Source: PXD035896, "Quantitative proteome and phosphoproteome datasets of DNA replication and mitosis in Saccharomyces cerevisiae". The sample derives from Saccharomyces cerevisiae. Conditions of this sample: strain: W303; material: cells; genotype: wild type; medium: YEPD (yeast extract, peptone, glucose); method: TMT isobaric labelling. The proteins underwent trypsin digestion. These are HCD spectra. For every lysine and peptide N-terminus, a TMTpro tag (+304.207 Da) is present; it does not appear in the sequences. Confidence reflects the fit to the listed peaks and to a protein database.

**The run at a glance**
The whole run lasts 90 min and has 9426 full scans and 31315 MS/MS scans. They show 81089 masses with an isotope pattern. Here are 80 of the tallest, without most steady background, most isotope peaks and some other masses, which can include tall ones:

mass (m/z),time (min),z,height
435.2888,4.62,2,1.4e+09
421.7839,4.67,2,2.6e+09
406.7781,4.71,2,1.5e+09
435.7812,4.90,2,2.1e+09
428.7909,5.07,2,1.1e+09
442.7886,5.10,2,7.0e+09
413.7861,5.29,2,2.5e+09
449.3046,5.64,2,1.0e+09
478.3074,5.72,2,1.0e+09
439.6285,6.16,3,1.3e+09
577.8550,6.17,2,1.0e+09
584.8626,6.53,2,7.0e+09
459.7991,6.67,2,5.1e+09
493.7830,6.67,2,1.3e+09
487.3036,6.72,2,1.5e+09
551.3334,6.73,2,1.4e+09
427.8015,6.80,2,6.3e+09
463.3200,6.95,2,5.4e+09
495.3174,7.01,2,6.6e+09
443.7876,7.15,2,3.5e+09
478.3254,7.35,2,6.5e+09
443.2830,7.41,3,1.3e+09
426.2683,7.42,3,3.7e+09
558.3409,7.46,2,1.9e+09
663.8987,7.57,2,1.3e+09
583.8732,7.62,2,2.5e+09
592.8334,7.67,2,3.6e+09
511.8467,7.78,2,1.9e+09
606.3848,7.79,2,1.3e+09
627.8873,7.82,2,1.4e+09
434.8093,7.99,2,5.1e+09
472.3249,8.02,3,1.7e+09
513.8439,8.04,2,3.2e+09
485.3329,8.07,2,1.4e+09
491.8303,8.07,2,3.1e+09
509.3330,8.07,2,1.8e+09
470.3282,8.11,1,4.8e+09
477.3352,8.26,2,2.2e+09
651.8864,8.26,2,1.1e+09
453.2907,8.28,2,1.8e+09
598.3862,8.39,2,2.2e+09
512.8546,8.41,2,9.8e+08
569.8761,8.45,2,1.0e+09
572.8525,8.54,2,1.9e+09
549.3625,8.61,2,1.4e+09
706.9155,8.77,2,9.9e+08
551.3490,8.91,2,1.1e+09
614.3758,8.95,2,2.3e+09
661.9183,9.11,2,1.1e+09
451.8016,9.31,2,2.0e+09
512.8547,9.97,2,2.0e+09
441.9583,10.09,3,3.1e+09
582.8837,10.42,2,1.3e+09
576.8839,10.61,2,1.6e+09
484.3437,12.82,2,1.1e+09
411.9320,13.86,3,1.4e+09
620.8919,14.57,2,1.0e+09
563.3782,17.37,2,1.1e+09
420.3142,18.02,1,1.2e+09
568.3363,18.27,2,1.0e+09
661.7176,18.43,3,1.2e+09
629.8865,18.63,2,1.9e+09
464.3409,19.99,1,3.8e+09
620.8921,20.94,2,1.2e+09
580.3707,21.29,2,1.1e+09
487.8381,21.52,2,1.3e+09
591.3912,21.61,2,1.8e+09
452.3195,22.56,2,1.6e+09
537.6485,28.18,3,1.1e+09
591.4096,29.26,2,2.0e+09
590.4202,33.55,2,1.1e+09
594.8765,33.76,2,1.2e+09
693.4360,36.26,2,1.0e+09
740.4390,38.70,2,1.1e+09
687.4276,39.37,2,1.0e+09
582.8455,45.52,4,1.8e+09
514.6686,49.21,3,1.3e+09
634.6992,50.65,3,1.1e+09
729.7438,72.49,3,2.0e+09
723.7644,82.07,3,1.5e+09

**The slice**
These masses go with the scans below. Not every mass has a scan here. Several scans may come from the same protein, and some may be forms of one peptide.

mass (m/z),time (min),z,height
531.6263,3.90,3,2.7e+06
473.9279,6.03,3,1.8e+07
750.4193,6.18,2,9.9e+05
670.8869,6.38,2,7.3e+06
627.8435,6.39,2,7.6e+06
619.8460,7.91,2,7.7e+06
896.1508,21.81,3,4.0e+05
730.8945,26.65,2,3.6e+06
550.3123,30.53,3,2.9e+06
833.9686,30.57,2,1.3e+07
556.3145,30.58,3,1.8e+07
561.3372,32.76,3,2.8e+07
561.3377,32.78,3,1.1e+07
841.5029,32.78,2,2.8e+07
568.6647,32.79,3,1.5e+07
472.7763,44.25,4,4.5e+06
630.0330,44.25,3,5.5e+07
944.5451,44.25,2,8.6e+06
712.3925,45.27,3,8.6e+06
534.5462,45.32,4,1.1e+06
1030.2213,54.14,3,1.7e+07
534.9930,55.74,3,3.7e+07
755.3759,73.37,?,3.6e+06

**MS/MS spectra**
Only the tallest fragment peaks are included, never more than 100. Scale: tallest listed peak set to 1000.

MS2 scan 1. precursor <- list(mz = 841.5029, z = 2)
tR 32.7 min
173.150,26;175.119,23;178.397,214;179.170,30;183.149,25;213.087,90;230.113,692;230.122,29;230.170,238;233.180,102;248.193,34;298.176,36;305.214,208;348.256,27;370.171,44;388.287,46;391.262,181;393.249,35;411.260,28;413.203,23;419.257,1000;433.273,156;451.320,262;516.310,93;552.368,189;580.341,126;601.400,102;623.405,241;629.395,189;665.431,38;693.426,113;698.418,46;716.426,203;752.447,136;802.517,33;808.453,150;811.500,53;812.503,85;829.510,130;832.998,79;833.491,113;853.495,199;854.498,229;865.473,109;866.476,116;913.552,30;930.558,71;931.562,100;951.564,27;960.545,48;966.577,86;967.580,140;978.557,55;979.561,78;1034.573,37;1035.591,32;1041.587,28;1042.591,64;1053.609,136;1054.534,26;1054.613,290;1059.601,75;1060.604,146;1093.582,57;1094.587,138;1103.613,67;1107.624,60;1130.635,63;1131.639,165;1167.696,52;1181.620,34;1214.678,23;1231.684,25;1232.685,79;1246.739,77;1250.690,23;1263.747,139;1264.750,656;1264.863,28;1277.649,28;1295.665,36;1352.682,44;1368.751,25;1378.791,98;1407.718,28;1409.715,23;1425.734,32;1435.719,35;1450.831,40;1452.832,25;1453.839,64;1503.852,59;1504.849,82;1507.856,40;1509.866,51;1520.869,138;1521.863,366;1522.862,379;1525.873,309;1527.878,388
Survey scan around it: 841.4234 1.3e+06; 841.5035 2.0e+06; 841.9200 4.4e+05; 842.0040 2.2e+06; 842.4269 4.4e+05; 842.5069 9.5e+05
Shortlist:
1. NPLSLTEATK, 99%
Source protein: Nucleoporin NUP2 (NUP2, P32499)
Assigned peaks: [(298.176, "internal-PLS"), (305.214, "whole tag"), (391.262, "a_1"), (411.260, "internal-PLSL"), (419.257, "b_1"), (451.320, "y_1"), (516.310, "b_2"), (552.368, "y_2"), (601.400, "a_3"), (623.405, "y_3"), (629.395, "b_3"), (698.418, "b_4-H2O"), (716.426, "b_4"), (752.447, "y_4"), (811.500, "b_5-H2O"), (829.510, "b_5"), (853.495, "y_5"), (930.558, "b_6"), (966.577, "y_6"), (1035.591, "y_7-H2O"), (1041.587, "b_7-H2O"), (1053.609, "y_7"), (1059.601, "b_7"), (1130.635, "b_8"), (1231.684, "b_9"), (1263.747, "y_9")]

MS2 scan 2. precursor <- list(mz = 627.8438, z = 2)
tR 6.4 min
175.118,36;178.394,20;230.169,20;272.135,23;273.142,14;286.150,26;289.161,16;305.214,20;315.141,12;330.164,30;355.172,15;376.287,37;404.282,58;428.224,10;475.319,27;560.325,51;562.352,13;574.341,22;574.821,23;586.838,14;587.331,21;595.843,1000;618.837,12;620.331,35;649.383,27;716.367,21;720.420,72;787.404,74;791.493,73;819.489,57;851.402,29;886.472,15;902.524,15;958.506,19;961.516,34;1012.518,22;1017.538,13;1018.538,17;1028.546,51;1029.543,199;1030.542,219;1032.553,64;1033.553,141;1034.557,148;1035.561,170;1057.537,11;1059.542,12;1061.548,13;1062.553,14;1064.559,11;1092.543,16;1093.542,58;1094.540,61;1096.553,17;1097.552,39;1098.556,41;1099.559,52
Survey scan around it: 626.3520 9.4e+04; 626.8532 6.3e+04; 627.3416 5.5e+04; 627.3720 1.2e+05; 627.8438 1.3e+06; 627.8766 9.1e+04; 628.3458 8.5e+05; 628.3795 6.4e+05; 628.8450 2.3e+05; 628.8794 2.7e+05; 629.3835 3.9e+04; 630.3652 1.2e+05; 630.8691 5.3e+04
Shortlist:
1. VASSAVM[Oxidation]NR, 90%
Source protein: Nucleoporin NUP2 (NUP2, P32499)
Assigned peaks: [(175.118, "y_1"), (272.135, "y_2-NH3"), (289.161, "y_2"), (305.214, "whole tag"), (376.287, "a_1"), (404.282, "b_1"), (475.319, "b_2"), (562.352, "b_3"), (595.843, "precursor-CH4SO(2+)"), (618.837, "precursor-H2O(2+)"), (649.383, "b_4"), (716.367, "y_7-CH4SO"), (720.420, "b_5"), (787.404, "y_8-CH4SO"), (791.493, "a_6"), (819.489, "b_6"), (851.402, "y_8"), (902.524, "b_7-CH4SO"), (1062.553, "b_8-H2O")]

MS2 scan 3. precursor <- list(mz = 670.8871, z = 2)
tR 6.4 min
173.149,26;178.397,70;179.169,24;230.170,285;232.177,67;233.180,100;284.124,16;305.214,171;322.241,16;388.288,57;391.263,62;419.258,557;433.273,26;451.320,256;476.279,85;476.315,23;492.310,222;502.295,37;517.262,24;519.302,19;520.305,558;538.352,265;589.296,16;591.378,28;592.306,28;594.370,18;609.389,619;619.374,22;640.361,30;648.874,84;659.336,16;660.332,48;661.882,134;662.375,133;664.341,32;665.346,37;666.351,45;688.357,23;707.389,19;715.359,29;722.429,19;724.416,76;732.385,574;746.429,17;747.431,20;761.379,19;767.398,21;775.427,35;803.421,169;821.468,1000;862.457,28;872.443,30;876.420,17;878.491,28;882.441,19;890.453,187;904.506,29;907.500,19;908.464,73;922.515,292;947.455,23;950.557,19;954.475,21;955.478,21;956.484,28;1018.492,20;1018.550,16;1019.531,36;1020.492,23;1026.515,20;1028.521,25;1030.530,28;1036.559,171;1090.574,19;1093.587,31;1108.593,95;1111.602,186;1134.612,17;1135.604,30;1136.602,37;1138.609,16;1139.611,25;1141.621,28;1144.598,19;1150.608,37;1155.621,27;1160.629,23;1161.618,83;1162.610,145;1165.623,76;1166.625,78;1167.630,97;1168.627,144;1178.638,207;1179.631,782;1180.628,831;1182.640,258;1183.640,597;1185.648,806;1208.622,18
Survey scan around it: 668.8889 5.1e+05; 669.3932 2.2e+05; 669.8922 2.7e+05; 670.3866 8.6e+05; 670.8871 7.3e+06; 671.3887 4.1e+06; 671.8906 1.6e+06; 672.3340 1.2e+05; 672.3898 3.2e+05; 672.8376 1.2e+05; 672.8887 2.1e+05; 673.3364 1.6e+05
Shortlist:
1. NTPDASK, 99%
Source protein: Nucleoporin NUP2 (NUP2, P32499)
Assigned peaks: [(284.124, "internal-PDA"), (305.214, "whole tag"), (391.263, "a_1"), (419.258, "b_1"), (451.320, "y_1"), (492.310, "a_2"), (502.295, "b_2-H2O"), (520.305, "b_2"), (538.352, "y_2"), (591.378, "y_3-H2O"), (609.389, "y_3"), (661.882, "precursor-H2O(2+)"), (662.375, "precursor-NH3(2+)"), (707.389, "y_4-NH3"), (715.359, "b_4-NH3"), (724.416, "y_4"), (732.385, "b_4"), (775.427, "a_5"), (803.421, "b_5"), (821.468, "y_5"), (862.457, "a_6"), (872.443, "b_6-H2O"), (890.453, "b_6"), (904.506, "y_6-H2O"), (922.515, "y_6")]

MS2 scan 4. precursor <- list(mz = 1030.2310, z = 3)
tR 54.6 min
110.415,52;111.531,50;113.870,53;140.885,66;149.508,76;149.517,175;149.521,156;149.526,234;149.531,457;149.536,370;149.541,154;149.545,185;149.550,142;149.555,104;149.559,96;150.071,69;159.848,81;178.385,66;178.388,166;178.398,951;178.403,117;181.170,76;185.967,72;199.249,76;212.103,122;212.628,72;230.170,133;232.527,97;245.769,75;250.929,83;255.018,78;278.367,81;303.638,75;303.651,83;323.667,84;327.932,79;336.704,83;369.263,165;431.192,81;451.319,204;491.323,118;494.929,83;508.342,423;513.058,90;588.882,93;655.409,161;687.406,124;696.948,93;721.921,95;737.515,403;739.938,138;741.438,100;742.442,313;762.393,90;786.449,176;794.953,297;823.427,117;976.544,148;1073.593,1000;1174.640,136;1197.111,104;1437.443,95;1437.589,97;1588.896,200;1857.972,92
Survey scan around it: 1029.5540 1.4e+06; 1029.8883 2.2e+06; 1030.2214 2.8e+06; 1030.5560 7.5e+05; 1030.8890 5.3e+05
Shortlist:
1. KPFSFGTSQPNNTPSFSFGK with an M+1 precursor, 98%
Source protein: Nucleoporin NUP2 (NUP2, P32499)
Assigned peaks: [(369.263, "b_1(2+)"), (451.319, "y_1"), (491.323, "b_3(2+)"), (508.342, "y_2"), (655.409, "y_3"), (687.406, "b_7(2+)"), (721.921, "b_8-H2O(2+)"), (737.515, "b_1"), (742.442, "y_4"), (794.953, "b_9(2+)"), (976.544, "y_6"), (1073.593, "y_7"), (1174.640, "y_8"), (1588.896, "b_9")]

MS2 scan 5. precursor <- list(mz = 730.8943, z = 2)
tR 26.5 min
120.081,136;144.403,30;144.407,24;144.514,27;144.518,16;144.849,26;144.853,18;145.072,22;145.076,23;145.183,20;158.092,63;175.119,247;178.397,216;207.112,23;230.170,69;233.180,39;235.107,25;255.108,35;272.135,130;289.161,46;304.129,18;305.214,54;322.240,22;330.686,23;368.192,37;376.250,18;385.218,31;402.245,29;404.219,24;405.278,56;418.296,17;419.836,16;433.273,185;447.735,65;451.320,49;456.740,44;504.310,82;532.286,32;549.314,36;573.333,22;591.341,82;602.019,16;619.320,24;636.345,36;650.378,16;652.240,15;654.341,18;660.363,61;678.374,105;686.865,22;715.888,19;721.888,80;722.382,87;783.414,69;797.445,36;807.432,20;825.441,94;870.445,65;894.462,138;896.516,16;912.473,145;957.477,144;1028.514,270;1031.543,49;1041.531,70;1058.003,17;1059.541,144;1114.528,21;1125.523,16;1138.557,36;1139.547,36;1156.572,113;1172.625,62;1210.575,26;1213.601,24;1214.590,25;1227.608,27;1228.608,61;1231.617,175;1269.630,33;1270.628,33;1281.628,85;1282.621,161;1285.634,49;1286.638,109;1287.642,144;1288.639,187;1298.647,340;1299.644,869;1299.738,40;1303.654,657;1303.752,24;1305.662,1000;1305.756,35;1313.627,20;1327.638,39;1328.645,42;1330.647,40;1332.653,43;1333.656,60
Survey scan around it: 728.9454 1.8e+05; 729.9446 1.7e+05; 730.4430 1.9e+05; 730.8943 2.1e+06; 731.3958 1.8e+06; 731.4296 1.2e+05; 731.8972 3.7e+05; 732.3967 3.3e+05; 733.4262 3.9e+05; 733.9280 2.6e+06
Shortlist:
1. QASSFSFLNR, 99%
Source protein: Nucleoporin NUP2 (NUP2, P32499)
Assigned peaks: [(120.081, "immonium F"), (158.092, "y_1-NH3"), (175.119, "y_1"), (272.135, "y_2-NH3"), (289.161, "y_2"), (305.214, "whole tag"), (385.218, "y_3-NH3"), (402.245, "y_3"), (405.278, "a_1"), (433.273, "b_1"), (504.310, "b_2"), (532.286, "y_4-NH3"), (549.314, "y_4"), (573.333, "b_3-H2O"), (591.341, "b_3"), (619.320, "y_5-NH3"), (636.345, "y_5"), (650.378, "a_4"), (660.363, "b_4-H2O"), (678.374, "b_4"), (721.888, "precursor-H2O(2+)"), (722.382, "precursor-NH3(2+)"), (783.414, "y_6"), (797.445, "a_5"), (807.432, "b_5-H2O"), (825.441, "b_5"), (870.445, "y_7"), (894.462, "b_6-H2O"), (912.473, "b_6"), (957.477, "y_8"), (1028.514, "y_9"), (1031.543, "a_7"), (1041.531, "b_7-H2O"), (1059.541, "b_7"), (1172.625, "b_8"), (1269.630, "b_9-NH3"), (1270.628, "b_9-NH3 iso1")]

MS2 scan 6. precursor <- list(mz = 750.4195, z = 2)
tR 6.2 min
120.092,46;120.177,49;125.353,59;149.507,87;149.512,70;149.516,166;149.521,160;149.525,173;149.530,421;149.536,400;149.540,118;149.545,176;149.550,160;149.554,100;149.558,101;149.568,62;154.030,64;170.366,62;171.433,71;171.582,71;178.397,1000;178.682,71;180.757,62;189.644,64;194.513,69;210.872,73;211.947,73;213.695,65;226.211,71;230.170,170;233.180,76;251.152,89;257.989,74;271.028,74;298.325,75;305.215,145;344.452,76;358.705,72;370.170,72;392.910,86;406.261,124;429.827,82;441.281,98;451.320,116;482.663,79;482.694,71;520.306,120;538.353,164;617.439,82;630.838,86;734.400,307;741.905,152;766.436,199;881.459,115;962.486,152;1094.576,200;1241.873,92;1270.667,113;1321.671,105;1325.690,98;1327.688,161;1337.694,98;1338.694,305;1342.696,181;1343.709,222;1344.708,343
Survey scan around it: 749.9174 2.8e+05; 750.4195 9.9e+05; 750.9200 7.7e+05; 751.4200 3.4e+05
Shortlist:
1. TNVDNNSK, 80%
Source protein: Nucleoporin NUP2 (NUP2, P32499), if the peptide is right
Assigned peaks: [(305.215, "whole tag"), (406.261, "b_1"), (451.320, "y_1"), (520.306, "b_2"), (538.353, "y_2"), (734.400, "b_4"), (741.905, "precursor-NH3(2+)"), (766.436, "y_4"), (881.459, "y_5"), (962.486, "b_6"), (1094.576, "y_7")]

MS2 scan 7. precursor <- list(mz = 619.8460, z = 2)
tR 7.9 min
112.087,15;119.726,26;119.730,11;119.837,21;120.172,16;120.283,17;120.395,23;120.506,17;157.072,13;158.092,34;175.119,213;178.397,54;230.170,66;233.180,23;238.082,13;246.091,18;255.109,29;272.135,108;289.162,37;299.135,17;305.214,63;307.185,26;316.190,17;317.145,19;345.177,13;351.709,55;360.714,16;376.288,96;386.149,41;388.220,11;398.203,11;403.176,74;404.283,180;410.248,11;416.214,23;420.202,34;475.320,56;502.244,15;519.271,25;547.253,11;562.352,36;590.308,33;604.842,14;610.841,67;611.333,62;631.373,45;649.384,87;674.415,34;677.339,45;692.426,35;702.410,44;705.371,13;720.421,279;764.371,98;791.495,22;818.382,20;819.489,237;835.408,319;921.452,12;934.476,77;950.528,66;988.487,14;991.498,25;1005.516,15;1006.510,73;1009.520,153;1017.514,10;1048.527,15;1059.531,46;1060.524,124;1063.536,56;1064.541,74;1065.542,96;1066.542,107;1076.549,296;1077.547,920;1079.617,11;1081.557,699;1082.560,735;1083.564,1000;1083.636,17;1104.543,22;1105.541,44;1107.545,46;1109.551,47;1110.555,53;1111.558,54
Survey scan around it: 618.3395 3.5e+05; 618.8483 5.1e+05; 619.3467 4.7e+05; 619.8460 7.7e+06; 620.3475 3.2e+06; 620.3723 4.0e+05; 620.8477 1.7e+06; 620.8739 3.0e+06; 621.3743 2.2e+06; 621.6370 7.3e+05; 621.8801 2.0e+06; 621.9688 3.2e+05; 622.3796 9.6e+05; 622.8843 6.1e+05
Compared with scan 2, the neutral mass is about 16.00 Da lighter. The peaks in common include that scan's b_1, b_2, b_3, b_4, b_5, b_6, y_1 and y_2. Shifted by that mass: that scan's y_8 to 835.408.
Shortlist:
1. VASSAVMNR, 99%
Source protein: Nucleoporin NUP2 (NUP2, P32499)
Assigned peaks: [(112.087, "immonium R-NH3"), (158.092, "y_1-NH3"), (175.119, "y_1"), (272.135, "y_2-NH3"), (289.162, "y_2"), (305.214, "whole tag"), (317.145, "internal-ASSA"), (345.177, "internal-SSAV"), (376.288, "a_1"), (403.176, "y_3-NH3"), (404.283, "b_1"), (420.202, "y_3"), (475.320, "b_2"), (502.244, "y_4-NH3"), (519.271, "y_4"), (562.352, "b_3"), (590.308, "y_5"), (610.841, "precursor-H2O(2+)"), (611.333, "precursor-NH3(2+)"), (631.373, "b_4-H2O"), (649.384, "b_4"), (677.339, "y_6"), (692.426, "a_5"), (702.410, "b_5-H2O"), (720.421, "b_5"), (764.371, "y_7"), (791.495, "a_6"), (818.382, "y_8-NH3"), (819.489, "b_6"), (835.408, "y_8"), (950.528, "b_7")]

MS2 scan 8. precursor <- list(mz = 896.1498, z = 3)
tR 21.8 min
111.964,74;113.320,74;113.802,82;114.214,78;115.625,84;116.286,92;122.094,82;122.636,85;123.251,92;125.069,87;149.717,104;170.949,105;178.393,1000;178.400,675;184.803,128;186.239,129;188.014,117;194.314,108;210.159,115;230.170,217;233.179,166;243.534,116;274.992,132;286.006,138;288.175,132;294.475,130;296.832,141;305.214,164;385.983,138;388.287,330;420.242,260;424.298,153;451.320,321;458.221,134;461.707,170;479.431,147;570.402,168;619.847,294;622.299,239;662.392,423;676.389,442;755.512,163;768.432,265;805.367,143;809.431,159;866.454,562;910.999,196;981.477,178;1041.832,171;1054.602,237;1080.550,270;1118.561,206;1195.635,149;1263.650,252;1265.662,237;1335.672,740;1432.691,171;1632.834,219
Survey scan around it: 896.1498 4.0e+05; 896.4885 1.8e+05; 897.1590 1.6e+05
Shortlist:
1. DSDKPSLPSAVDGENDK, 99%
Source protein: Nucleoporin NUP2 (NUP2, P32499)
Assigned peaks: [(305.214, "whole tag"), (420.242, "b_1"), (451.320, "y_1"), (619.847, "b_6(2+)"), (622.299, "b_3"), (676.389, "b_7(2+)"), (768.432, "b_9(2+)"), (809.431, "y_4"), (866.454, "y_5"), (910.999, "b_12(2+)"), (981.477, "y_6"), (1054.602, "b_4"), (1080.550, "y_7"), (1118.561, "b_16(2+)"), (1335.672, "y_10"), (1632.834, "y_13")]

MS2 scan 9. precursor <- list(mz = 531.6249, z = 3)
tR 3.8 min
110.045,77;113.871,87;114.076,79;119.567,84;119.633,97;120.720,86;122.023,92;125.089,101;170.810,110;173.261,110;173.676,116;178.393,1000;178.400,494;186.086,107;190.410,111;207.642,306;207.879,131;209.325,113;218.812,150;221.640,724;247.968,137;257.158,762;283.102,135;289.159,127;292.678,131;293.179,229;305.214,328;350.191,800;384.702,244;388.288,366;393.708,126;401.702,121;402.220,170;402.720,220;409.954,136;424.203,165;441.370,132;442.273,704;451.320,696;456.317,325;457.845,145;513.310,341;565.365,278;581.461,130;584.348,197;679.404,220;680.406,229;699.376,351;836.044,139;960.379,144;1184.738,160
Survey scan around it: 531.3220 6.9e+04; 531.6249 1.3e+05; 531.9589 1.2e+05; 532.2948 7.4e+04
Shortlist:
1. HAADSQNNK, 99%
Source protein: Nucleoporin NUP2 (NUP2, P32499)
Assigned peaks: [(221.640, "b_1(2+)"), (257.158, "b_2(2+)"), (292.678, "b_3(2+)"), (305.214, "whole tag"), (350.191, "b_4(2+)"), (384.702, "b_5-H2O(2+)"), (393.708, "b_5(2+)"), (442.273, "b_1"), (451.320, "y_1"), (513.310, "b_2"), (565.365, "y_2"), (584.348, "b_3"), (679.404, "y_3"), (699.376, "b_4")]

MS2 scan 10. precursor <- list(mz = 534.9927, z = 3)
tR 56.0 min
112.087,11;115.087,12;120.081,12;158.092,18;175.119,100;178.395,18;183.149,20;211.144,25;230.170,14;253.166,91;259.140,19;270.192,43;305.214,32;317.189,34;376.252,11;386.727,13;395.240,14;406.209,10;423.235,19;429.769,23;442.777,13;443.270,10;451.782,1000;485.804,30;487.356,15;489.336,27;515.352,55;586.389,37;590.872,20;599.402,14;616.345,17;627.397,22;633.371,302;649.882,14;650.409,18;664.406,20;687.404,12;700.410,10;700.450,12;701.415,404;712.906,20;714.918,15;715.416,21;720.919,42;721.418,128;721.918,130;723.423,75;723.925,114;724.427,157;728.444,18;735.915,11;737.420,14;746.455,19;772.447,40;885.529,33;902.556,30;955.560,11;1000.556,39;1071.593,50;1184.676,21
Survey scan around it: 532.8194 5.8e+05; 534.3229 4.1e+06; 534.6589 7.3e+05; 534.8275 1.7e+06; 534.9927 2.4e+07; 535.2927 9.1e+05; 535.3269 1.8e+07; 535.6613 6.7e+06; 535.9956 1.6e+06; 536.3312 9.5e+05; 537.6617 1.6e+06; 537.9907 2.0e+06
Shortlist:
1. PLADLRPLFTR, 99%
Source protein: Nucleoporin NUP2 (NUP2, P32499)
Assigned peaks: [(112.087, "immonium R-NH3"), (120.081, "immonium F"), (158.092, "y_1-NH3"), (175.119, "y_1"), (183.149, "internal-PL-CO"), (211.144, "internal-PL"), (259.140, "y_2-NH3"), (270.192, "internal-LR"), (305.214, "whole tag"), (317.189, "y_5(2+)"), (386.727, "y_6-NH3(2+)"), (395.240, "y_6(2+)"), (406.209, "y_3-NH3"), (423.235, "y_3"), (442.777, "y_7-H2O(2+)"), (443.270, "y_7-NH3(2+)"), (451.782, "y_7(2+)"), (485.804, "b_6(2+)"), (487.356, "a_2"), (515.352, "b_2"), (586.389, "b_3"), (590.872, "b_8(2+)"), (616.345, "y_5-NH3"), (633.371, "y_5"), (664.406, "b_9(2+)"), (701.415, "b_4"), (772.447, "y_6-NH3"), (885.529, "y_7-NH3"), (902.556, "y_7"), (1000.556, "y_8-NH3"), (1071.593, "y_9-NH3"), (1184.676, "y_10-NH3")]

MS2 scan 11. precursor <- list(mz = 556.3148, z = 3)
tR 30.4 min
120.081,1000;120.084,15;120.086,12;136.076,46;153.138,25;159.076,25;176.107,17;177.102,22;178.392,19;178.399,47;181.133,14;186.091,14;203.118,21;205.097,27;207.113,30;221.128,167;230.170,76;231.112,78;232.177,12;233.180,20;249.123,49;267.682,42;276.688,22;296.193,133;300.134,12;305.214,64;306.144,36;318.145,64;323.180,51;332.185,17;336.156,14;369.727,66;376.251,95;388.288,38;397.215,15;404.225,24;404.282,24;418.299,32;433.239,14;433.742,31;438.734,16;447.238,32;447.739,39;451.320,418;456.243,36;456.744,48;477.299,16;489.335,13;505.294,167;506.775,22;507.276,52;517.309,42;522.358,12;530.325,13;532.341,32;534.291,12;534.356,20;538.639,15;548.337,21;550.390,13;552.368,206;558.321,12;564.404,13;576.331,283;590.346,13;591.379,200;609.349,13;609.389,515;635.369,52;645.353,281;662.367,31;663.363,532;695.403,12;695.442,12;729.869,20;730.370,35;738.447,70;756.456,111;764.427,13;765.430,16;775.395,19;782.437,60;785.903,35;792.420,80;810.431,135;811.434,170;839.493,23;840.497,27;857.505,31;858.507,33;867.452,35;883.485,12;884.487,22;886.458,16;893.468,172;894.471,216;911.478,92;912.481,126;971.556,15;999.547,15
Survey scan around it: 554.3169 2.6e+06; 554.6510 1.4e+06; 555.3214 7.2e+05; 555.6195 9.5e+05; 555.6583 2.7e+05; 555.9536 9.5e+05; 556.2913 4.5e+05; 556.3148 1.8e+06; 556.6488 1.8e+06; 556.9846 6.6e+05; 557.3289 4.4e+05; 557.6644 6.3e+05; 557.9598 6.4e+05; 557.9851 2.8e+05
Shortlist:
1. AEASFTFGTK, 99%
Source protein: Nucleoporin NUP2 (NUP2, P32499)
Assigned peaks: [(120.081, "immonium F"), (159.076, "internal-AS"), (177.102, "internal-FG-CO"), (205.097, "internal-FG"), (221.128, "internal-FT-CO"), (231.112, "internal-FT-H2O"), (249.123, "internal-FT"), (267.682, "y_2-H2O(2+)"), (276.688, "y_2(2+)"), (296.193, "y_3-H2O(2+)"), (305.214, "whole tag"), (306.144, "internal-ASF"), (318.145, "internal-SFT-H2O"), (336.156, "internal-SFT"), (369.727, "y_4-H2O(2+)"), (376.251, "b_1"), (451.320, "y_1"), (477.299, "a_2"), (505.294, "b_2"), (534.356, "y_2-H2O"), (548.337, "a_3"), (552.368, "y_2"), (558.321, "b_3-H2O"), (576.331, "b_3"), (591.379, "y_3-H2O"), (609.389, "y_3"), (635.369, "a_4"), (645.353, "b_4-H2O"), (663.363, "b_4"), (738.447, "y_4-H2O"), (756.456, "y_4"), (782.437, "a_5"), (792.420, "b_5-H2O"), (810.431, "b_5"), (839.493, "y_5-H2O"), (857.505, "y_5"), (858.507, "y_5 iso1"), (883.485, "a_6"), (893.468, "b_6-H2O"), (911.478, "b_6")]

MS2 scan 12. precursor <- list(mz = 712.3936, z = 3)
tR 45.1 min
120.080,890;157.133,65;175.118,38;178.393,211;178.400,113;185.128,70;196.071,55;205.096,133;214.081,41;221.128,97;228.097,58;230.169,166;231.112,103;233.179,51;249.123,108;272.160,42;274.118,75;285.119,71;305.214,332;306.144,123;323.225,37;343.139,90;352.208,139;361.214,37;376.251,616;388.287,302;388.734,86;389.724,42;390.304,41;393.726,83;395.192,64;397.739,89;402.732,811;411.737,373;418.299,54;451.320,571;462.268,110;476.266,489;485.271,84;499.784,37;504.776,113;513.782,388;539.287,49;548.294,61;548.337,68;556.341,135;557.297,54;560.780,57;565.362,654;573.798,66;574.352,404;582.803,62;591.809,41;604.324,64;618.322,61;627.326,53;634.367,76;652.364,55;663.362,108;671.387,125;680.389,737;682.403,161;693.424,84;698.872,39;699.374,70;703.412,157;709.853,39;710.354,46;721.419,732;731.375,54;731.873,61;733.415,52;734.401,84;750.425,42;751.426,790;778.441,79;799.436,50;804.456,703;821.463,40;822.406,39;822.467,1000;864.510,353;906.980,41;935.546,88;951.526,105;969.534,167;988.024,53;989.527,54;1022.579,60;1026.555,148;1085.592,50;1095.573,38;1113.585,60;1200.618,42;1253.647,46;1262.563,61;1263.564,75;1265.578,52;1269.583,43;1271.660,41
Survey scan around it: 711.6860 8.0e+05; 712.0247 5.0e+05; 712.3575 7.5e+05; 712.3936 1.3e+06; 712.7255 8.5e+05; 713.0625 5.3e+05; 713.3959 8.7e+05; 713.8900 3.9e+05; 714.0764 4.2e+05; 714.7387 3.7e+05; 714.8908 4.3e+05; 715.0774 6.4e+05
Shortlist:
1. APTFTFGSSALADNK, 99%
Source protein: Nucleoporin NUP2 (NUP2, P32499)
Assigned peaks: [(120.080, "immonium F"), (157.133, "internal-AL-CO"), (185.128, "internal-AL"), (205.096, "internal-FG"), (221.128, "internal-TF-CO"), (231.112, "internal-TF-H2O"), (249.123, "internal-TF"), (272.160, "internal-SAL"), (305.214, "whole tag"), (306.144, "internal-TFG"), (376.251, "b_1"), (451.320, "y_1"), (548.337, "y_2-NH3"), (556.341, "b_3-H2O"), (565.362, "y_2"), (574.352, "b_3"), (663.362, "y_3-NH3"), (680.389, "y_3"), (693.424, "a_4"), (698.872, "y_11-H2O(2+)"), (703.412, "b_4-H2O"), (721.419, "b_4"), (733.415, "y_4-H2O"), (734.401, "y_4-NH3"), (751.426, "y_4"), (804.456, "b_5-H2O"), (822.467, "b_5"), (864.510, "y_5"), (935.546, "y_6"), (951.526, "b_6-H2O"), (969.534, "b_6"), (1022.579, "y_7"), (1026.555, "b_7"), (1085.592, "a_8"), (1095.573, "b_8-H2O"), (1113.585, "b_8"), (1200.618, "b_9"), (1253.647, "b_10-H2O"), (1271.660, "b_10")]

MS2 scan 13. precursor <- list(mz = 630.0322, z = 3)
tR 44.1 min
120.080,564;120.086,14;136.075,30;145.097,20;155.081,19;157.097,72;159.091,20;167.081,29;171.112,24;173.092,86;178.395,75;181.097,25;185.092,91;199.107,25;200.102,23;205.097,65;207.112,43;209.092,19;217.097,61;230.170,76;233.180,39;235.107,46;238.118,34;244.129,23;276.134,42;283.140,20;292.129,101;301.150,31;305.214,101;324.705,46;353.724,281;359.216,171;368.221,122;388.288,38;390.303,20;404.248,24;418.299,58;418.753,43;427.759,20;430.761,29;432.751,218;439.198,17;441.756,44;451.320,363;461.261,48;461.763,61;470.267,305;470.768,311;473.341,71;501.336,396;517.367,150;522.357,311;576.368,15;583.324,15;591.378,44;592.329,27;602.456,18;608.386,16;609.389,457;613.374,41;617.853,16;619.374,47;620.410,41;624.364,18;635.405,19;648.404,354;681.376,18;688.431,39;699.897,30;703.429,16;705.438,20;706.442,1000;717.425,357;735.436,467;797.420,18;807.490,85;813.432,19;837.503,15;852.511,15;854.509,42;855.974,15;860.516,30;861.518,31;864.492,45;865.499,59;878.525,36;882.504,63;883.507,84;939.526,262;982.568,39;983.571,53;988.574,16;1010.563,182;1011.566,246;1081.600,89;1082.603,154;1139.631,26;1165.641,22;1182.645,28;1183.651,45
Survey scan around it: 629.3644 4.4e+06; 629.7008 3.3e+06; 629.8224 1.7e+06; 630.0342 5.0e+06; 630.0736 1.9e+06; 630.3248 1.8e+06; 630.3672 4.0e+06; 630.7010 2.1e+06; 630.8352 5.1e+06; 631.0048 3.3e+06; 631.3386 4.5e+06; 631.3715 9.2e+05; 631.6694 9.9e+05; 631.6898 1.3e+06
Shortlist:
1. PVFSFGAATPSAK, 99%
Source protein: Nucleoporin NUP2 (NUP2, P32499)
Assigned peaks: [(120.080, "immonium F"), (145.097, "internal-AT-CO"), (155.081, "internal-AT-H2O"), (157.097, "internal-PS-CO"), (167.081, "internal-PS-H2O"), (171.112, "internal-TP-CO"), (173.092, "internal-AT"), (181.097, "internal-TP-H2O"), (185.092, "internal-PS"), (199.107, "internal-TP"), (200.102, "internal-GAA"), (205.097, "internal-FG"), (207.112, "internal-FS-CO"), (217.097, "internal-FS-H2O"), (235.107, "internal-FS"), (244.129, "internal-AAT"), (276.134, "internal-FGA"), (292.129, "internal-SFG"), (301.150, "internal-GAAT"), (305.214, "whole tag"), (353.724, "y_4(2+)"), (404.248, "y_5(2+)"), (430.761, "y_6-H2O(2+)"), (439.198, "internal-FSFG"), (451.320, "y_1"), (473.341, "a_2"), (501.336, "b_2"), (522.357, "y_2"), (591.378, "y_3-H2O"), (609.389, "y_3"), (620.410, "a_3"), (648.404, "b_3"), (688.431, "y_4-H2O"), (706.442, "y_4"), (717.425, "b_4-H2O"), (735.436, "b_4"), (807.490, "y_5"), (854.509, "a_5"), (860.516, "y_6-H2O"), (861.518, "y_6-H2O iso1"), (864.492, "b_5-H2O"), (878.525, "y_6"), (882.504, "b_5"), (939.526, "b_6"), (982.568, "a_7"), (988.574, "y_8-H2O"), (1010.563, "b_7"), (1081.600, "b_8"), (1182.645, "b_9")]

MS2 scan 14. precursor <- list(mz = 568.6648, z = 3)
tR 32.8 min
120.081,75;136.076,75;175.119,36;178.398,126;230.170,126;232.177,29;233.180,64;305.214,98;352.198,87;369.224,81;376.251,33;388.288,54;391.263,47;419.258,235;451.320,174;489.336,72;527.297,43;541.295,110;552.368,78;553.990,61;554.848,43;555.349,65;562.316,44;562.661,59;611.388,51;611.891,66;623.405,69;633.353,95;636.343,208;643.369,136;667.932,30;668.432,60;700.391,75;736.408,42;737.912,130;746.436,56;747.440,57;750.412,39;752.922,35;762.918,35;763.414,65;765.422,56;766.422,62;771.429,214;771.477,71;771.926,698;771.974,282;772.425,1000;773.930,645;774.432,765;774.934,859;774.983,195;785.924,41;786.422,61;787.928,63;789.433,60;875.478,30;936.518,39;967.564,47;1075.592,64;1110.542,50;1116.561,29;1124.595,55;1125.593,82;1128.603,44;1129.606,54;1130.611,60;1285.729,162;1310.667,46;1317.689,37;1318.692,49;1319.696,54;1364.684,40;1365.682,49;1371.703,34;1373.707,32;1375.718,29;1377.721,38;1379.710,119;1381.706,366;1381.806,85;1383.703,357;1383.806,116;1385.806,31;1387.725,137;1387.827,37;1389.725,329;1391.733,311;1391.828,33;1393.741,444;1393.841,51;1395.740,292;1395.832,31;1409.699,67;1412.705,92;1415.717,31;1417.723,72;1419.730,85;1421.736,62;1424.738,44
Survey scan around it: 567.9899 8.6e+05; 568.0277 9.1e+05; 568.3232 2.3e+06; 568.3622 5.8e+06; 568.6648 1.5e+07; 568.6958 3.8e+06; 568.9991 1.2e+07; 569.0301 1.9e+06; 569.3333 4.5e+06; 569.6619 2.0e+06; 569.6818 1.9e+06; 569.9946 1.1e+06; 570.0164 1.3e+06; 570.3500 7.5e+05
Shortlist:
1. NPLSLTEATK plus a sodium ion in place of a proton (+21.982 Da), site not determined, 40%
Source protein: Nucleoporin NUP2 (NUP2, P32499), if the peptide is right
Assigned peaks: [(305.214, "whole tag"), (391.263, "a_1"), (419.258, "b_1"), (451.320, "y_1"), (552.368, "y_2"), (562.661, "precursor-H2O(3+)"), (611.388, "b_3-H2O"), (623.405, "y_3"), (643.369, "y_9(2+)"), (774.432, "y_4"), (875.478, "y_5"), (1075.592, "y_7"), (1285.729, "y_9")]

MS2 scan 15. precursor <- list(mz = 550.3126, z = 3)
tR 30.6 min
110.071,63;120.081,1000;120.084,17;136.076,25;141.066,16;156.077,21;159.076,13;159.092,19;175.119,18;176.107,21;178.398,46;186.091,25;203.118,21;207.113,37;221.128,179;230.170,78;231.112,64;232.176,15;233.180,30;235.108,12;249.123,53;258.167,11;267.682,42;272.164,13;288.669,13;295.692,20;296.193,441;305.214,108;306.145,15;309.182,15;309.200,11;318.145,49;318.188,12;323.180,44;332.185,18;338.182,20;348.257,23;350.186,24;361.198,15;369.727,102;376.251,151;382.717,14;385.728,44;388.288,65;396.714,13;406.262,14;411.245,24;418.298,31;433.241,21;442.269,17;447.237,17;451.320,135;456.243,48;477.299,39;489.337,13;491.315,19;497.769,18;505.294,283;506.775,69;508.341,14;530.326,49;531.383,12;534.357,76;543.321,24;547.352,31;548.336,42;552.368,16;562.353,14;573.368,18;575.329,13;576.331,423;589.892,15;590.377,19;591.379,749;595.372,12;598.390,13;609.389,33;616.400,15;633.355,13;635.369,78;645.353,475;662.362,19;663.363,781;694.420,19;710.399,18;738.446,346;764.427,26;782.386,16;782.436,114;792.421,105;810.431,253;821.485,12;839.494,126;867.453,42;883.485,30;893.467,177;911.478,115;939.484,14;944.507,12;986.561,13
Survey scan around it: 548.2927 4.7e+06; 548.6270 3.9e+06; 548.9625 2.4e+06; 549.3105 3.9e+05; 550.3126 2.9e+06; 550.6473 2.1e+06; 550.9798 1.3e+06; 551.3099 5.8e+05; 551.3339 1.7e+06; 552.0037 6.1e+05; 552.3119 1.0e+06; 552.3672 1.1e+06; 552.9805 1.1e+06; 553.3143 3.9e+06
Shortlist: no confident match

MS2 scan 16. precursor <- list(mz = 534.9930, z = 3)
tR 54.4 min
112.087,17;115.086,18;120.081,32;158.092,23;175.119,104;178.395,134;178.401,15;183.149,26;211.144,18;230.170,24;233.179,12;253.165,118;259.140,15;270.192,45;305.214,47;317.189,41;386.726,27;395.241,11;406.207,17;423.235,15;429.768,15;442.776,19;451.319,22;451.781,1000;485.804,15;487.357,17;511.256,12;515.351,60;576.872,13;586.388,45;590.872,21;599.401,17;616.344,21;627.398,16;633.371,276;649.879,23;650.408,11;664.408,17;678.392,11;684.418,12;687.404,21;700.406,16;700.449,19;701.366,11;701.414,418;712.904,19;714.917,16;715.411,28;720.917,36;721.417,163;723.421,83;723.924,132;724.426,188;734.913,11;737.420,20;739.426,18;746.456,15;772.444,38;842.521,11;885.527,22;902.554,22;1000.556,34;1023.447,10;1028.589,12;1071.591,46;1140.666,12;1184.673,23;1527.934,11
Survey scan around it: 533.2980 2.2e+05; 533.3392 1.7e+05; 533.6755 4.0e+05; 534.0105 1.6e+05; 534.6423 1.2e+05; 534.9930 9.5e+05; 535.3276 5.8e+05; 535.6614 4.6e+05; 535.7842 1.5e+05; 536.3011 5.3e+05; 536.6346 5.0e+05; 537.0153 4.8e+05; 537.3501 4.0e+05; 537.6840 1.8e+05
Same precursor as scan 10, but 2 min earlier. The peaks in common include scan 10's b_9(2+), y_1, y_3, y_5, y_5(2+), y_6(2+), y_7 and y_7(2+).
Shortlist:
1. PLADLRPLFTR, 99%
Source protein: Nucleoporin NUP2 (NUP2, P32499)
Assigned peaks: [(112.087, "immonium R-NH3"), (120.081, "immonium F"), (158.092, "y_1-NH3"), (175.119, "y_1"), (183.149, "internal-PL-CO"), (211.144, "internal-PL"), (259.140, "y_2-NH3"), (270.192, "internal-LR"), (305.214, "whole tag"), (317.189, "y_5(2+)"), (386.726, "y_6-NH3(2+)"), (395.241, "y_6(2+)"), (406.207, "y_3-NH3"), (423.235, "y_3"), (442.776, "y_7-H2O(2+)"), (451.781, "y_7(2+)"), (485.804, "b_6(2+)"), (487.357, "a_2"), (515.351, "b_2"), (586.388, "b_3"), (590.872, "b_8(2+)"), (616.344, "y_5-NH3"), (633.371, "y_5"), (664.408, "b_9(2+)"), (701.414, "b_4"), (772.444, "y_6-NH3"), (885.527, "y_7-NH3"), (902.554, "y_7"), (1000.556, "y_8-NH3"), (1071.591, "y_9-NH3"), (1184.673, "y_10-NH3")]

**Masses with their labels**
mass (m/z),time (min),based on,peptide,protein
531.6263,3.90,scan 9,HAADSQNNK,NUP2
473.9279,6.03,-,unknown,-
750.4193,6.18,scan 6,TNVDNNSK (uncertain),"NUP2, if the peptide is right"
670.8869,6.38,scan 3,NTPDASK,NUP2
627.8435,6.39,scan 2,VASSAVM[Oxidation]NR,NUP2
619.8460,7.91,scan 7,VASSAVMNR,NUP2
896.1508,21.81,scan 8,DSDKPSLPSAVDGENDK,NUP2
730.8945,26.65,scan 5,QASSFSFLNR,NUP2
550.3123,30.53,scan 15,unknown,-
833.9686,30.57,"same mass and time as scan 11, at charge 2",AEASFTFGTK,NUP2
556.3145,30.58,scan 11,AEASFTFGTK,NUP2
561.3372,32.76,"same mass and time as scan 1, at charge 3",NPLSLTEATK,NUP2
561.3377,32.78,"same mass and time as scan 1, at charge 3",NPLSLTEATK,NUP2
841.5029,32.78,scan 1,NPLSLTEATK,NUP2
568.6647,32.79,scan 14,NPLSLTEATK with a sodium ion in place of a proton (+21.982 Da); the site is not settled (only a guess),"NUP2, if the peptide is right"
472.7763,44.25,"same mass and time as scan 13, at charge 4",PVFSFGAATPSAK,NUP2
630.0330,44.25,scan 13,PVFSFGAATPSAK,NUP2
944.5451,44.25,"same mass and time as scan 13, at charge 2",PVFSFGAATPSAK,NUP2
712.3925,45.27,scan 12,APTFTFGSSALADNK,NUP2
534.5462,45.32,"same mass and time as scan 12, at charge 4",APTFTFGSSALADNK,NUP2
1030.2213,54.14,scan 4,KPFSFGTSQPNNTPSFSFGK with an M+1 precursor,NUP2
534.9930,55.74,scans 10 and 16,PLADLRPLFTR,NUP2
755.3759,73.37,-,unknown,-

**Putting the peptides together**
- Scans 1, 2, 3, 4, 5, 7, 8, 9, 10, 11, 12, 13 and 16: 11 peptides of Nucleoporin NUP2 (NUP2, P32499). These scans cover residues 30-38, 63-72, 112-122, 263-272, 281-299, 360-366, 384-396, 450-466, 490-504 and 509-528 of its 720 residues. Scans 6 and 14 may belong here too.